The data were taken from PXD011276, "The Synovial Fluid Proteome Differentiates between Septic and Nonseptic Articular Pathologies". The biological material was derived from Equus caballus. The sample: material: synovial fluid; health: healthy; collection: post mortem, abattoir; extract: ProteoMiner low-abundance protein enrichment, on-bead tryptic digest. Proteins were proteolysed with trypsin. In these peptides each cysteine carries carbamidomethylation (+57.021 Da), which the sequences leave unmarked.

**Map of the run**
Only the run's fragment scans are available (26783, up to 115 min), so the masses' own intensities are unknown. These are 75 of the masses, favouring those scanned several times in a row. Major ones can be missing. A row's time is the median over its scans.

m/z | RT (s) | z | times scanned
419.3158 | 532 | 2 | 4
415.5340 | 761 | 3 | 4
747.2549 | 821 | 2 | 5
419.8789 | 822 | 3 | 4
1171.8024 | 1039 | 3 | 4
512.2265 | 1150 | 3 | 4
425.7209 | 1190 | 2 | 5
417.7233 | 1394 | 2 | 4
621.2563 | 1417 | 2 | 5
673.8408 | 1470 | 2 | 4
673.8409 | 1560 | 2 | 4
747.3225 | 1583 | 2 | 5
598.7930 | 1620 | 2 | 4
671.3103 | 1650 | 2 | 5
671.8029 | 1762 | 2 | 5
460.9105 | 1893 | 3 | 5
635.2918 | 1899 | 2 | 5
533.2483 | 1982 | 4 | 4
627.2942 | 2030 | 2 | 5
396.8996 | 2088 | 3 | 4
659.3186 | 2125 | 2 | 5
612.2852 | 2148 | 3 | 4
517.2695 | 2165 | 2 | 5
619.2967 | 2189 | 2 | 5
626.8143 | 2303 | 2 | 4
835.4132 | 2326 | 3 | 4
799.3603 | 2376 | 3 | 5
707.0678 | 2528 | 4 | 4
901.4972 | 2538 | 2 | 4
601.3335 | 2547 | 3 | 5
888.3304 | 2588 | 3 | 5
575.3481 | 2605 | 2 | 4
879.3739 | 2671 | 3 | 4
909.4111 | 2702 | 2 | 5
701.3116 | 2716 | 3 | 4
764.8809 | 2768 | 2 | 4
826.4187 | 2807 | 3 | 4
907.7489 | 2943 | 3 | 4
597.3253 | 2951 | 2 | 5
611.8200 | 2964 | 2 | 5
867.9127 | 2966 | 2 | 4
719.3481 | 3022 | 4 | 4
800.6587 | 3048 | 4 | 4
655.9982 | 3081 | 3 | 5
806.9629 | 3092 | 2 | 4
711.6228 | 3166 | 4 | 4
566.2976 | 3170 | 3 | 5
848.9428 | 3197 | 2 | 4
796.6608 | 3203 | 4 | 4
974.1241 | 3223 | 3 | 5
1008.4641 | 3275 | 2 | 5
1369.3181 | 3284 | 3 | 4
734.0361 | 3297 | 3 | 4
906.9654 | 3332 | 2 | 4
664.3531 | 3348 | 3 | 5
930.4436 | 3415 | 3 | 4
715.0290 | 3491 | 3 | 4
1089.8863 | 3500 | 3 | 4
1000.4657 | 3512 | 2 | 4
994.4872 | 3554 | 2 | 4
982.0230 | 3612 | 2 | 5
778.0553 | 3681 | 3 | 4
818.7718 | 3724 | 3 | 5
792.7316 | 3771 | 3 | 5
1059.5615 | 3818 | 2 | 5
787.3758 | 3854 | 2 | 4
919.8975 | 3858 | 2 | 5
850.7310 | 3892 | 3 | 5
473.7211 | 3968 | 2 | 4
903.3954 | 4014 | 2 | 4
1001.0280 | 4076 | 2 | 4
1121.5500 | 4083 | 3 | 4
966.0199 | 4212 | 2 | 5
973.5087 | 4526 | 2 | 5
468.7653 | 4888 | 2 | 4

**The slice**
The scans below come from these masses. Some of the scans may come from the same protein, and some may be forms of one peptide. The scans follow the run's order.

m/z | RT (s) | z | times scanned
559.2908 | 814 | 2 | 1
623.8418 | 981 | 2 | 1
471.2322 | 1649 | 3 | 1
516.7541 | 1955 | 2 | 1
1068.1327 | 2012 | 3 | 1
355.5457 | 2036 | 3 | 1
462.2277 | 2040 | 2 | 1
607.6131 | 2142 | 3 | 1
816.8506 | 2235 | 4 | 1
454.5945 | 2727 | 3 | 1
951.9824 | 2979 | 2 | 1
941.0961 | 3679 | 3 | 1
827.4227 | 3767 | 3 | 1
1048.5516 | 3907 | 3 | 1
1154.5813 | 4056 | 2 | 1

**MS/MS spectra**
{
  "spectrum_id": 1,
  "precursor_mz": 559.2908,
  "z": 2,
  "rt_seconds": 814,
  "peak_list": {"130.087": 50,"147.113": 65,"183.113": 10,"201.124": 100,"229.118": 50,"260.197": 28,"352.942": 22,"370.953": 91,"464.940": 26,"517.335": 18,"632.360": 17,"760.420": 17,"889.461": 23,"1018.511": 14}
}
Proposed peptides:
1. VEEQDKEIK - very high
Source protein: Collagen alpha-1(XIV) chain (COL14A1, A0A9L0RD15)
Fragment ions: 130.087 y1-NH3, 147.113 y1, 201.124 a2, 229.118 b2, 260.197 y2, 517.335 y4, 632.360 y5, 760.420 y6, 889.461 y7, 1018.511 y8

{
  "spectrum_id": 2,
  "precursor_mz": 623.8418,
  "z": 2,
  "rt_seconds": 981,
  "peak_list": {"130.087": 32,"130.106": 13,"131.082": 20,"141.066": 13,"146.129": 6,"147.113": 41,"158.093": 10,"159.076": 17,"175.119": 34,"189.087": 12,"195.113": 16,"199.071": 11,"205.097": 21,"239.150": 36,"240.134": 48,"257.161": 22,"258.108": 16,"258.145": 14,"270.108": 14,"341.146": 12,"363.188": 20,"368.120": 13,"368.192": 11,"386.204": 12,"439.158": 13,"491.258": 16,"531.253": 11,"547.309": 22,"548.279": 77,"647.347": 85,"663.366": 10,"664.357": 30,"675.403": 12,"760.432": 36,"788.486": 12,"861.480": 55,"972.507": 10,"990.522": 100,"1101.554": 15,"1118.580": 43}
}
Proposed peptides:
1. KQETIVGGGTTR - very high
Source protein: Collagen alpha-1(XIV) chain (COL14A1, A0A9L0RD15)
Fragment ions: 131.082 int(GT-CO), 141.066 int(GT-H2O), 158.093 y1-NH3, 159.076 int(GT), 175.119 y1, 239.150 b2-H2O, 240.134 b2-NH3, 257.161 b2, 258.108 int(QE), 368.192 b3-H2O, 386.204 b3, 491.258 y5, 531.253 y6-NH3, 548.279 y6, 647.347 y7, 760.432 y8, 861.480 y9, 972.507 y10-H2O, 990.522 y10, 1101.554 y11-NH3, 1118.580 y11

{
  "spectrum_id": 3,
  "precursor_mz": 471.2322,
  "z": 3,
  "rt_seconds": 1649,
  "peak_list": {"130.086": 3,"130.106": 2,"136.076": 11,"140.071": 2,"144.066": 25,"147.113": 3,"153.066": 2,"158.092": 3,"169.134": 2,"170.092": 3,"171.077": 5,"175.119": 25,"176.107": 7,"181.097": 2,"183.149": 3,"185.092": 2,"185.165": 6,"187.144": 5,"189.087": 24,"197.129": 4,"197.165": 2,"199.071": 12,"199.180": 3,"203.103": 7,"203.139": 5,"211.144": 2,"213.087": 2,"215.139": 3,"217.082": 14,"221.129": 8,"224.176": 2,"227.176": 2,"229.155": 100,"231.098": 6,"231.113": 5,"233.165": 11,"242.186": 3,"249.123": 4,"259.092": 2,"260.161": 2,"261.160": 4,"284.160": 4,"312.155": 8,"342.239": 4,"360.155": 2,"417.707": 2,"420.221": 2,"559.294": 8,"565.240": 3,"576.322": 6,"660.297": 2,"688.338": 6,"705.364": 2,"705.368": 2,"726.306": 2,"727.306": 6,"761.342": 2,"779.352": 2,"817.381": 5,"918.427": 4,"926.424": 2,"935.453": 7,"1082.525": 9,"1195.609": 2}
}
Proposed peptides:
1. DTLFTEESGTRR - very high
Source protein: Collagen alpha-1(XIV) chain (COL14A1, A0A9L0RD15)
Fragment ions: 158.092 y1-NH3, 175.119 y1, 189.087 a2, 199.071 b2-H2O, 217.082 b2, 312.155 b3-H2O, 417.707 y7++, 559.294 y5-NH3, 576.322 y5, 688.338 y6-NH3, 705.364 y6, 817.381 y7-NH3, 918.427 y8-NH3, 935.453 y8, 1082.525 y9, 1195.609 y10

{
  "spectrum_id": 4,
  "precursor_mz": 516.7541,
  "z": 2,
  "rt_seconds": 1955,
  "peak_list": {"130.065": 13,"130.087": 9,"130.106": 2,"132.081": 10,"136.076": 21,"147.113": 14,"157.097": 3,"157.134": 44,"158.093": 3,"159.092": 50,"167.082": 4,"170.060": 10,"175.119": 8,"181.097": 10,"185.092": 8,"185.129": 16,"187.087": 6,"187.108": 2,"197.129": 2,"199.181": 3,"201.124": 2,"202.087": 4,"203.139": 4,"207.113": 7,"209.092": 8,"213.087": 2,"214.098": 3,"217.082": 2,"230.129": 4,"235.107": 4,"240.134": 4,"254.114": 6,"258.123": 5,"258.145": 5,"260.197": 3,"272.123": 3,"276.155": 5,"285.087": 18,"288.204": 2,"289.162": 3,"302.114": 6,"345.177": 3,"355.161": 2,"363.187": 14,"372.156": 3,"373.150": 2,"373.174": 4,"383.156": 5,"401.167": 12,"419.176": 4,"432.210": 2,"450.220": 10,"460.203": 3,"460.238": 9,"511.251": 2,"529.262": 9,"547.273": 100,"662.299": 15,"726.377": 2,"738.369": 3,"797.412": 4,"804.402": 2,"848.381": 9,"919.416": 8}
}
Proposed peptides:
1. LAWDPSSEK - very high
Source protein: Collagen alpha-1(XIV) chain (COL14A1, A0A9L0RD15)
Fragment ions: 130.087 y1-NH3, 147.113 y1, 157.097 int(PS-CO), 157.134 a2, 159.092 Imm-W, 167.082 int(PS-H2O), 185.092 int(PS), 185.129 b2, 213.087 int(DP), 217.082 int(SE), 230.129 int(AW-CO), 254.114 int(PSS-H2O), 258.123 int(AW), 258.145 y2-H2O, 272.123 int(PSS), 276.155 y2, 302.114 int(WD), 345.177 y3-H2O, 363.187 y3, 373.150 int(AWD), 401.167 int(PSSE), 432.210 y4-H2O, 450.220 y4, 529.262 y5-H2O, 547.273 y5, 662.299 y6, 848.381 y7, 919.416 y8

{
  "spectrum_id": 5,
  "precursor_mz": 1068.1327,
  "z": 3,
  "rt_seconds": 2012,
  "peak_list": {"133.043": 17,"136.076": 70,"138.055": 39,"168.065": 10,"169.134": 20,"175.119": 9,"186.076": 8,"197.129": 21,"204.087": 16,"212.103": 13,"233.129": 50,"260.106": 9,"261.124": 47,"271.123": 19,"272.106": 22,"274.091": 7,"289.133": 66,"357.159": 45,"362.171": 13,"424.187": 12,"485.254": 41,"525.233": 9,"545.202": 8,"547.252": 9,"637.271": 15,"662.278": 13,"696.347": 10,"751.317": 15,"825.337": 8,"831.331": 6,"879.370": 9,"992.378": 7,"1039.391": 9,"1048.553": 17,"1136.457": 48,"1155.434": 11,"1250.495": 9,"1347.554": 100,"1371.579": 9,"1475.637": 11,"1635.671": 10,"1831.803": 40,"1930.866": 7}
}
Proposed peptides:
1. YPYTGQDCSTVVPVCKPNPCQNGGTCSR - very high
Source protein: Hyaluronan binding protein 2 (HABP2, F6VZ73)
Fragment ions: 133.043 Imm-C(cam), 136.076 Imm-Y, 169.134 int(VP-CO), 175.119 y1, 197.129 int(VP), 212.103 int(PN), 233.129 a2, 260.106 int(VC), 261.124 b2, 289.133 int(CK), 357.159 int(PVC), 362.171 int(PYT), 424.187 b3, 485.254 int(PVCK), 525.233 b4, 547.252 int(PYTGQ), 637.271 y6, 662.278 int(PYTGQD), 696.347 int(PVCKPN), 751.317 y7, 825.337 b7, 879.370 y8, 1039.391 y9, 1136.457 y10, 1155.434 b10-H2O, 1250.495 y11, 1347.554 y12, 1371.579 b12, 1475.637 y13, 1635.671 y14, 1831.803 y16, 1930.866 y17

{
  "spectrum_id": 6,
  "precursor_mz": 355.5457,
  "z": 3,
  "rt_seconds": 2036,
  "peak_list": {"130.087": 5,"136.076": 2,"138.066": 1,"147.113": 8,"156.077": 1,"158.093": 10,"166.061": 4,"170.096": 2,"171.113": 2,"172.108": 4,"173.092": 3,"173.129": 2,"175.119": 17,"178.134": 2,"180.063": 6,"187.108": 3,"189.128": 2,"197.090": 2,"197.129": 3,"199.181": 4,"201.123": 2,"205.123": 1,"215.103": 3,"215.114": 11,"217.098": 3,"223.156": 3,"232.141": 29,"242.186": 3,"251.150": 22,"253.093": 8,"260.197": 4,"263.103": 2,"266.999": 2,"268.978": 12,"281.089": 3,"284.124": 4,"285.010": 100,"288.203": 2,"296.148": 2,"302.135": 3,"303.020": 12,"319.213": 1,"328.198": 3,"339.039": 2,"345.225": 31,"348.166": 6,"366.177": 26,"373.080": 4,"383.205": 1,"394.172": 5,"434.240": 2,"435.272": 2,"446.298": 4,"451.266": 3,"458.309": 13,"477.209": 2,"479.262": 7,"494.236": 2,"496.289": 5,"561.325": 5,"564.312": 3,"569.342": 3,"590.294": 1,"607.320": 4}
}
Proposed peptides:
1. LHDLQLLGR - very high
Source protein: Apolipoprotein B (APOB, A0A3Q2HRX3)
Fragment ions: 158.093 y1-NH3, 171.113 int(LG), 175.119 y1, 215.114 y2-NH3, 223.156 a2, 232.141 y2, 251.150 b2, 253.093 int(HD), 328.198 y3-NH3, 345.225 y3, 348.166 b3-H2O, 366.177 b3, 451.266 a4, 458.309 y4, 479.262 b4, 494.236 int(HDLQ), 569.342 y5-NH3, 590.294 b5-NH3, 607.320 b5

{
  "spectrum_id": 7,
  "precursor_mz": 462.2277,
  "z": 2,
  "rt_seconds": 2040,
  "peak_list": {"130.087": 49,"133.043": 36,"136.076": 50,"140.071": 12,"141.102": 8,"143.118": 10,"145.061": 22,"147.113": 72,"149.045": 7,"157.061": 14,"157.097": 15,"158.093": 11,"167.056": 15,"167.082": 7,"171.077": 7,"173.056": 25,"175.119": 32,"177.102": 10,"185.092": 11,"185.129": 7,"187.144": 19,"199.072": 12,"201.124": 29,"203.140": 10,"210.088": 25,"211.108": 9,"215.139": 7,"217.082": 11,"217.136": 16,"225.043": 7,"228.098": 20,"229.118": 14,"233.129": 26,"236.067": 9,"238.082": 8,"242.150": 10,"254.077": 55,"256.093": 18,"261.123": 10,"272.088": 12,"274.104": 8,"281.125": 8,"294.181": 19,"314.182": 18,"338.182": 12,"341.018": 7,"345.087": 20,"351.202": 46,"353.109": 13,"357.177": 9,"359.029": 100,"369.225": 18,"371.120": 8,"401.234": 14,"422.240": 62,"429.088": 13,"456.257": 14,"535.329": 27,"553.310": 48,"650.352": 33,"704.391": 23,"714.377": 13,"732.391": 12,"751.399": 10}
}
Proposed peptides:
1. DGTDIAGFK - very high
Source protein: Collagen alpha-1(XIV) chain (COL14A1, A0A9L0RD15)
Fragment ions: 130.087 y1-NH3, 145.061 a2, 147.113 y1, 173.056 b2, 242.150 int(IAG), 256.093 b3-H2O, 274.104 b3, 294.181 y2, 351.202 y3, 357.177 int(DIAG), 371.120 b4-H2O, 422.240 y4, 535.329 y5, 650.352 y6, 751.399 y7

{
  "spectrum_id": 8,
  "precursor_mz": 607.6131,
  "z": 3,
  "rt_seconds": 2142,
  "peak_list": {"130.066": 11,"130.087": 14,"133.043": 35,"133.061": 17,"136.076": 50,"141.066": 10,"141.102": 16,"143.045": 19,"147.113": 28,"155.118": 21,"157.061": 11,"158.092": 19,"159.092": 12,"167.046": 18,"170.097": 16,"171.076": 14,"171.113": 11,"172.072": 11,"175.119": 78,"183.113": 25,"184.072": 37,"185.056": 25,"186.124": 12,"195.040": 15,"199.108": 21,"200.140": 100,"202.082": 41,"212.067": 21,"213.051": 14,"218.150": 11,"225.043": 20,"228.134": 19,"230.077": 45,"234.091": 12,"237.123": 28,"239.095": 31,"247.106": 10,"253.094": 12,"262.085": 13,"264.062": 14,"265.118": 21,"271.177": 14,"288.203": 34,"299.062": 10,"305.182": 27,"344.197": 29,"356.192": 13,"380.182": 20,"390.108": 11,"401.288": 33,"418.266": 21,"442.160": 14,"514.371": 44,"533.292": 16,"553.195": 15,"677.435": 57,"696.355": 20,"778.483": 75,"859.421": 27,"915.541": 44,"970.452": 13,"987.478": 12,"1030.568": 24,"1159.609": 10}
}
Proposed peptides:
1. NDCTGNEDHTYLILR - very high
Source protein: Apolipoprotein B (APOB, A0A3Q2HRX3)
Fragment ions: 133.043 Imm-C(cam), 136.076 Imm-Y, 158.092 y1-NH3, 175.119 y1, 202.082 a2, 212.067 b2-H2O, 213.051 b2-NH3, 230.077 b2, 271.177 y2-NH3, 288.203 y2, 390.108 b3, 401.288 y3, 514.371 y4, 677.435 y5, 778.483 y6, 915.541 y7, 1030.568 y8, 1159.609 y9

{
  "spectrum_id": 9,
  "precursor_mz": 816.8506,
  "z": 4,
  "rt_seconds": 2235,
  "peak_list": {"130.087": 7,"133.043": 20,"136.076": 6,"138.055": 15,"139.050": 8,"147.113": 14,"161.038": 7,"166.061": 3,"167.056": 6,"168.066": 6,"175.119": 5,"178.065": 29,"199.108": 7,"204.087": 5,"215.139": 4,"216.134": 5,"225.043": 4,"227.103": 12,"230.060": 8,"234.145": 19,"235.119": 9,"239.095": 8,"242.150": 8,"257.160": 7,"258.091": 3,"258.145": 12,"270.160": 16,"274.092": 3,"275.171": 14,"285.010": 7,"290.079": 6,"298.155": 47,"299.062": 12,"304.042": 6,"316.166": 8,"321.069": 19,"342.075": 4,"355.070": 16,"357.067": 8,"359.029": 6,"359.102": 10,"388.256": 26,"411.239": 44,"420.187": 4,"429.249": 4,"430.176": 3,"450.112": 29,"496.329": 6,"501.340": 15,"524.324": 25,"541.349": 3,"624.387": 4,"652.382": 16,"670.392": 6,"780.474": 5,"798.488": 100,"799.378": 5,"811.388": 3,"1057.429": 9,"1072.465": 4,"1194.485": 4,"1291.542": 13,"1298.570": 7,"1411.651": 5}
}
Proposed peptides:
1. CCELPALRDEETCPELPHSCSCSEISK - high
Source protein: Collagen alpha-1(XIV) chain (COL14A1, A0A9L0RD15)
Fragment ions: 130.087 y1-NH3, 133.043 a1, 147.113 y1, 216.134 y2-H2O, 234.145 y2, 321.069 b2, 450.112 b3, 1057.429 y9, 1194.485 y10, 1291.542 y11

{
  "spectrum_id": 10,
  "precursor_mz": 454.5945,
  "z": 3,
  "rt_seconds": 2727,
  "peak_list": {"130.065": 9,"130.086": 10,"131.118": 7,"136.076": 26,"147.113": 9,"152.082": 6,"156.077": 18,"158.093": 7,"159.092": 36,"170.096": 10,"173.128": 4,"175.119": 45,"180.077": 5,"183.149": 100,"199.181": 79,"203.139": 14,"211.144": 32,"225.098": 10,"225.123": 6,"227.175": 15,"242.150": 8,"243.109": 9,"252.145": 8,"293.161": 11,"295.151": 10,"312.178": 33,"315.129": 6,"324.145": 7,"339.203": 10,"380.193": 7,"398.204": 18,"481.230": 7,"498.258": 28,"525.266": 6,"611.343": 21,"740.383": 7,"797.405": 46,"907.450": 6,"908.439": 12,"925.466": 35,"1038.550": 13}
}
Proposed peptides:
1. LLPLQGELWHR - very high
Source protein: Interferon-induced very large GTPase 1-like protein (GVIN1, L7MRH6)
Fragment ions: 158.093 y1-NH3, 159.092 Imm-W, 175.119 y1, 183.149 int(LP-CO), 199.181 a2, 211.144 int(LP), 227.175 b2, 242.150 int(LQ), 295.151 y2-NH3, 312.178 y2, 315.129 int(QGE), 324.145 int(WH), 339.203 int(PLQ), 481.230 y3-NH3, 498.258 y3, 525.266 int(PLQGE), 611.343 y4, 740.383 y5, 797.405 y6, 907.450 y7-H2O, 908.439 y7-NH3, 925.466 y7, 1038.550 y8

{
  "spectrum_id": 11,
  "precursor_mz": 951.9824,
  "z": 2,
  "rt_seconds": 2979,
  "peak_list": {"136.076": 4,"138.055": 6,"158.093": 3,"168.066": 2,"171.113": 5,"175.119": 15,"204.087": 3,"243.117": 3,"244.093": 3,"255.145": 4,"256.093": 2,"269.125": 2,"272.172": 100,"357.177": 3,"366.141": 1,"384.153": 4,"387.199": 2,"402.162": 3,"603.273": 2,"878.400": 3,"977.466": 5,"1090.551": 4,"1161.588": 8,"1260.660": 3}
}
Proposed peptides:
1. IGADGTQVAIVQFTDDPR - very high
Source protein: Collagen alpha-1(XIV) chain (COL14A1, A0A9L0RD15)
Fragment ions: 158.093 y1-NH3, 171.113 b2, 175.119 y1, 244.093 int(GAD), 255.145 y2-NH3, 272.172 y2, 357.177 b4, 387.199 y3, 402.162 int(DGTQ), 603.273 y5, 878.400 y7, 977.466 y8, 1090.551 y9, 1161.588 y10, 1260.660 y11

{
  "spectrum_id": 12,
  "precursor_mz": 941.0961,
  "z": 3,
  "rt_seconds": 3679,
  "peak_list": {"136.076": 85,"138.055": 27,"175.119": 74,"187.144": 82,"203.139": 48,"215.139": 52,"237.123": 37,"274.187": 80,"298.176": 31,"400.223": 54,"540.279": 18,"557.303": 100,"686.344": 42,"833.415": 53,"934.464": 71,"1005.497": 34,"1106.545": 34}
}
Proposed peptides:
1. TLTYFNYDYSGDFQTATFEGPEVR - high
Source protein: Collagen alpha-1(XIV) chain (COL14A1, A0A9L0RD15)
Fragment ions: 136.076 Imm-Y, 175.119 y1, 187.144 a2, 215.139 b2, 274.187 y2, 298.176 b3-H2O, 540.279 y5-NH3, 557.303 y5, 686.344 y6, 833.415 y7, 934.464 y8, 1005.497 y9, 1106.545 y10

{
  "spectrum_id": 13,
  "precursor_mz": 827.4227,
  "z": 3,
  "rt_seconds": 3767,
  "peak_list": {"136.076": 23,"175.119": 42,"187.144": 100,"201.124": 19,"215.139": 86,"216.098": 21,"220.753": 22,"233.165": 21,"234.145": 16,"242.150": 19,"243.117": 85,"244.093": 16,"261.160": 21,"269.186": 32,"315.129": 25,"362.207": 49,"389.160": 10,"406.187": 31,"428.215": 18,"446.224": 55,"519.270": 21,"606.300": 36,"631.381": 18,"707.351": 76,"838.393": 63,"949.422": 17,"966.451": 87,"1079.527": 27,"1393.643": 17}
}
Proposed peptides:
1. TLFLGVTNLQADQIQMTSLCAR - high
Source protein: Collagen alpha-1(XIV) chain (COL14A1, A0A9L0RD15)
Fragment ions: 175.119 y1, 187.144 a2, 201.124 int(VT), 215.139 b2, 216.098 int(TN), 233.165 int(LF-CO), 242.150 int(LQ), 244.093 int(DQ), 261.160 int(LF), 315.129 int(QAD), 362.207 b3, 389.160 y3-NH3, 406.187 y3, 428.215 int(LQAD), 519.270 y4, 606.300 y5, 631.381 b6, 707.351 y6, 838.393 y7, 949.422 y8-NH3, 966.451 y8, 1079.527 y9, 1393.643 y12

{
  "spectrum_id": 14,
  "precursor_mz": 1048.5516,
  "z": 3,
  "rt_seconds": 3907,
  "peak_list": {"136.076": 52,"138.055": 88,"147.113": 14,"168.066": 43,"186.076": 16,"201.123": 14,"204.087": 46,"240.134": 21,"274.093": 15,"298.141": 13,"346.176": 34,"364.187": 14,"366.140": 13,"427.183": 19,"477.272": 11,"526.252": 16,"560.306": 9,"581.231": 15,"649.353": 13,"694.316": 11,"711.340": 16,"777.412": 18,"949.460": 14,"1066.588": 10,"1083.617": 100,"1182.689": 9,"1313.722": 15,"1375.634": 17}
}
Proposed peptides:
1. VTYLTAQGDPAEEVVGTVMVPGSQNNLLLK - high
Source protein: Collagen alpha-1(XIV) chain (COL14A1, A0A9L0RD15)
Fragment ions: 136.076 Imm-Y, 147.113 y1, 201.123 b2, 298.141 int(PAE), 346.176 b3-H2O, 364.187 b3, 427.183 int(PAEE), 477.272 b4, 526.252 int(PAEEV), 560.306 b5-H2O, 649.353 b6, 777.412 b7, 949.460 b9, 1066.588 y10-NH3, 1083.617 y10, 1182.689 y11, 1313.722 y12, 1375.634 b13

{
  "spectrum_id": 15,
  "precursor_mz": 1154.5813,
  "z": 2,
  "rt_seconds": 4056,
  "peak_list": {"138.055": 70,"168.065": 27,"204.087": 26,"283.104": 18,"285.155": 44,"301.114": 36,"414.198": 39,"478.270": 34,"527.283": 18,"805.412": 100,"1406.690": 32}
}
Proposed peptides:
1. IEGNLIFDPNNYLPTESMLK - high
Source protein: Apolipoprotein B (APOB, A0A3Q2HRX3)
Fragment ions: 283.104 int(EGN-H2O), 285.155 int(GNL), 301.114 int(EGN), 414.198 b4, 478.270 y4, 527.283 b5, 805.412 y7, 1406.690 y12

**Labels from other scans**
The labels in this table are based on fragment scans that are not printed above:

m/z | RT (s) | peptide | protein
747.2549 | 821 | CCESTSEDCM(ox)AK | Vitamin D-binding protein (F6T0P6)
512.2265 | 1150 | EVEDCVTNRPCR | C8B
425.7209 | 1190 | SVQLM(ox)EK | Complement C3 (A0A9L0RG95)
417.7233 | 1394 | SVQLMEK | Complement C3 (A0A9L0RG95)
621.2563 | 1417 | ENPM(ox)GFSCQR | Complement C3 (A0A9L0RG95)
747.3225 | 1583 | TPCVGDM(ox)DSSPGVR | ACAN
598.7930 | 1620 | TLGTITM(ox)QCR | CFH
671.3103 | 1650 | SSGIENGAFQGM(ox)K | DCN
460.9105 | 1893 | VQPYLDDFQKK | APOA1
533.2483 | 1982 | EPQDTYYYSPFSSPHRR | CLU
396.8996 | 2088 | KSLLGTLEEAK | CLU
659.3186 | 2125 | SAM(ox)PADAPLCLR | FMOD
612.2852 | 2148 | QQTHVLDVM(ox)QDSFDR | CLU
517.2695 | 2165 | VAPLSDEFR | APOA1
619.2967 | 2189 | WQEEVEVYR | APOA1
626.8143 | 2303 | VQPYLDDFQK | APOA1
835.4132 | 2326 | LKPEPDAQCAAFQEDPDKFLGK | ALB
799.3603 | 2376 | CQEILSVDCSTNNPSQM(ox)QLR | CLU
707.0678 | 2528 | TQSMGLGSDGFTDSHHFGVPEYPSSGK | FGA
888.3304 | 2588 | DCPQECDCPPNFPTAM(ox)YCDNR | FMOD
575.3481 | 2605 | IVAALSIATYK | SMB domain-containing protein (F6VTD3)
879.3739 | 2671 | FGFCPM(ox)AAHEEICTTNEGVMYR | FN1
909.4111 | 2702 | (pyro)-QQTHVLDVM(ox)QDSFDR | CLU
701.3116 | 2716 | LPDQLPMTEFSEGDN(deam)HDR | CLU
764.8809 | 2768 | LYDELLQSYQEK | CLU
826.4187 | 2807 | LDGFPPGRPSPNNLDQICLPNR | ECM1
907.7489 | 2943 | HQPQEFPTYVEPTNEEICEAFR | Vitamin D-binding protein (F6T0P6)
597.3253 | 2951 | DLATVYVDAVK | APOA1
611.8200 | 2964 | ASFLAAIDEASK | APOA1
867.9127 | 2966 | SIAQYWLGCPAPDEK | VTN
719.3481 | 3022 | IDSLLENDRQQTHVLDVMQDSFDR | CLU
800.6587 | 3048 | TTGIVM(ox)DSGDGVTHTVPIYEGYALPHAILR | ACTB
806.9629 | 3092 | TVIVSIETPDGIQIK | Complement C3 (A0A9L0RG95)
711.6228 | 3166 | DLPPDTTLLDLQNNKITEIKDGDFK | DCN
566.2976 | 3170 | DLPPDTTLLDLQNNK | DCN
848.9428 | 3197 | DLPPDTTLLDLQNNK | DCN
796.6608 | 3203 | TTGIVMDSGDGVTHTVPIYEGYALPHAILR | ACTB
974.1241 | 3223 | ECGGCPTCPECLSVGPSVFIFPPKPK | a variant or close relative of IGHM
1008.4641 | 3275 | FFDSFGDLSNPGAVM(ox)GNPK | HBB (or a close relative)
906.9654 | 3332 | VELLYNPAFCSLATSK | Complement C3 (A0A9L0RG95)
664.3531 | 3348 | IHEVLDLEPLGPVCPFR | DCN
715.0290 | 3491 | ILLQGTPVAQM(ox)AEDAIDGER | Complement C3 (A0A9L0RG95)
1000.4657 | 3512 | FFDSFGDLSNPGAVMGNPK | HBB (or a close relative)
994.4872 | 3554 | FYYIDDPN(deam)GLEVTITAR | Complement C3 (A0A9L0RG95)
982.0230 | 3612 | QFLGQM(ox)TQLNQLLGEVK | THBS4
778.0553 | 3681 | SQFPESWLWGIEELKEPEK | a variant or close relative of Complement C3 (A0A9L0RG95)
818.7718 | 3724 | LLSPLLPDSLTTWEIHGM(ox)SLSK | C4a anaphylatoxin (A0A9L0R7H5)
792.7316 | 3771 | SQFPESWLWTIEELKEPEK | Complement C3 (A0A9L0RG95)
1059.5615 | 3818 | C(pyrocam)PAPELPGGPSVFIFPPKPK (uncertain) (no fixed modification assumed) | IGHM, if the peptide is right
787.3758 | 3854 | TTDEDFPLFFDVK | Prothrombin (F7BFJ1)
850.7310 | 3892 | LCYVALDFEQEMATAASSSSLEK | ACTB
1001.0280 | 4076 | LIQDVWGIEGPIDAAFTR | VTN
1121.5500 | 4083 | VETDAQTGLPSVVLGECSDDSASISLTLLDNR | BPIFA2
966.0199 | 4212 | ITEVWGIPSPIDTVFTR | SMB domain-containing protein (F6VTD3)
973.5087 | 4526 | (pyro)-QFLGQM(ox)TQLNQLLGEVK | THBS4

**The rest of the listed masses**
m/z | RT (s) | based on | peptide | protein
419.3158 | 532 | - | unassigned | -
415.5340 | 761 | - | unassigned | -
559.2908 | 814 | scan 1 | VEEQDKEIK | COL14A1
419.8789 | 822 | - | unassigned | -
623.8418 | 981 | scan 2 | KQETIVGGGTTR | COL14A1
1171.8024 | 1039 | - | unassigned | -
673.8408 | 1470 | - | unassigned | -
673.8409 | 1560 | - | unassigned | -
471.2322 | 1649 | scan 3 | DTLFTEESGTRR | COL14A1
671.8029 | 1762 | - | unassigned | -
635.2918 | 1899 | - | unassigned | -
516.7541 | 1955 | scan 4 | LAWDPSSEK | COL14A1
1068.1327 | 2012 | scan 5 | YPYTGQDCSTVVPVCKPNPCQNGGTCSR | HABP2
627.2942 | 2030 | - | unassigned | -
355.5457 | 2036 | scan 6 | LHDLQLLGR | APOB
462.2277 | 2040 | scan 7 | DGTDIAGFK | COL14A1
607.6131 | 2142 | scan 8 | NDCTGNEDHTYLILR | APOB
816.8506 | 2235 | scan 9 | CCELPALRDEETCPELPHSCSCSEISK | COL14A1
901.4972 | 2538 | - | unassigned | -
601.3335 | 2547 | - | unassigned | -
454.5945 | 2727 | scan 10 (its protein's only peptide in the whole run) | LLPLQGELWHR | GVIN1 (rests on one peptide)
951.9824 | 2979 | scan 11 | IGADGTQVAIVQFTDDPR | COL14A1
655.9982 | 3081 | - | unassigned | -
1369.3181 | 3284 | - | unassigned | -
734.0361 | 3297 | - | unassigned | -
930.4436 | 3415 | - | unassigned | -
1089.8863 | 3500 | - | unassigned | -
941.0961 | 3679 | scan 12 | TLTYFNYDYSGDFQTATFEGPEVR | COL14A1
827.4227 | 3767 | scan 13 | TLFLGVTNLQADQIQMTSLCAR | COL14A1
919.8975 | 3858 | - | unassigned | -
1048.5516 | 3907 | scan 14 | VTYLTAQGDPAEEVVGTVMVPGSQNNLLLK | COL14A1
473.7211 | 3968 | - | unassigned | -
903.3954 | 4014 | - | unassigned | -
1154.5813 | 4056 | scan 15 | IEGNLIFDPNNYLPTESMLK | APOB
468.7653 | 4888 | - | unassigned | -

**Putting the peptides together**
- Scans 1, 2, 3, 4, 7, 9, 11, 12, 13 and 14: 10 peptides of Collagen alpha-1(XIV) chain (COL14A1, A0A9L0RD15). These scans cover residues 338-346, 553-561, 767-796, 917-938, 960-971, 1065-1082, 1121-1132, 1223-1231, 1327-1350 and 1432-1458 of its 1796 residues.
- Scans 6, 8 and 15: 3 peptides of Apolipoprotein B (APOB, A0A3Q2HRX3). These scans cover residues 471-485, 650-669 and 784-792 of its 4562 residues.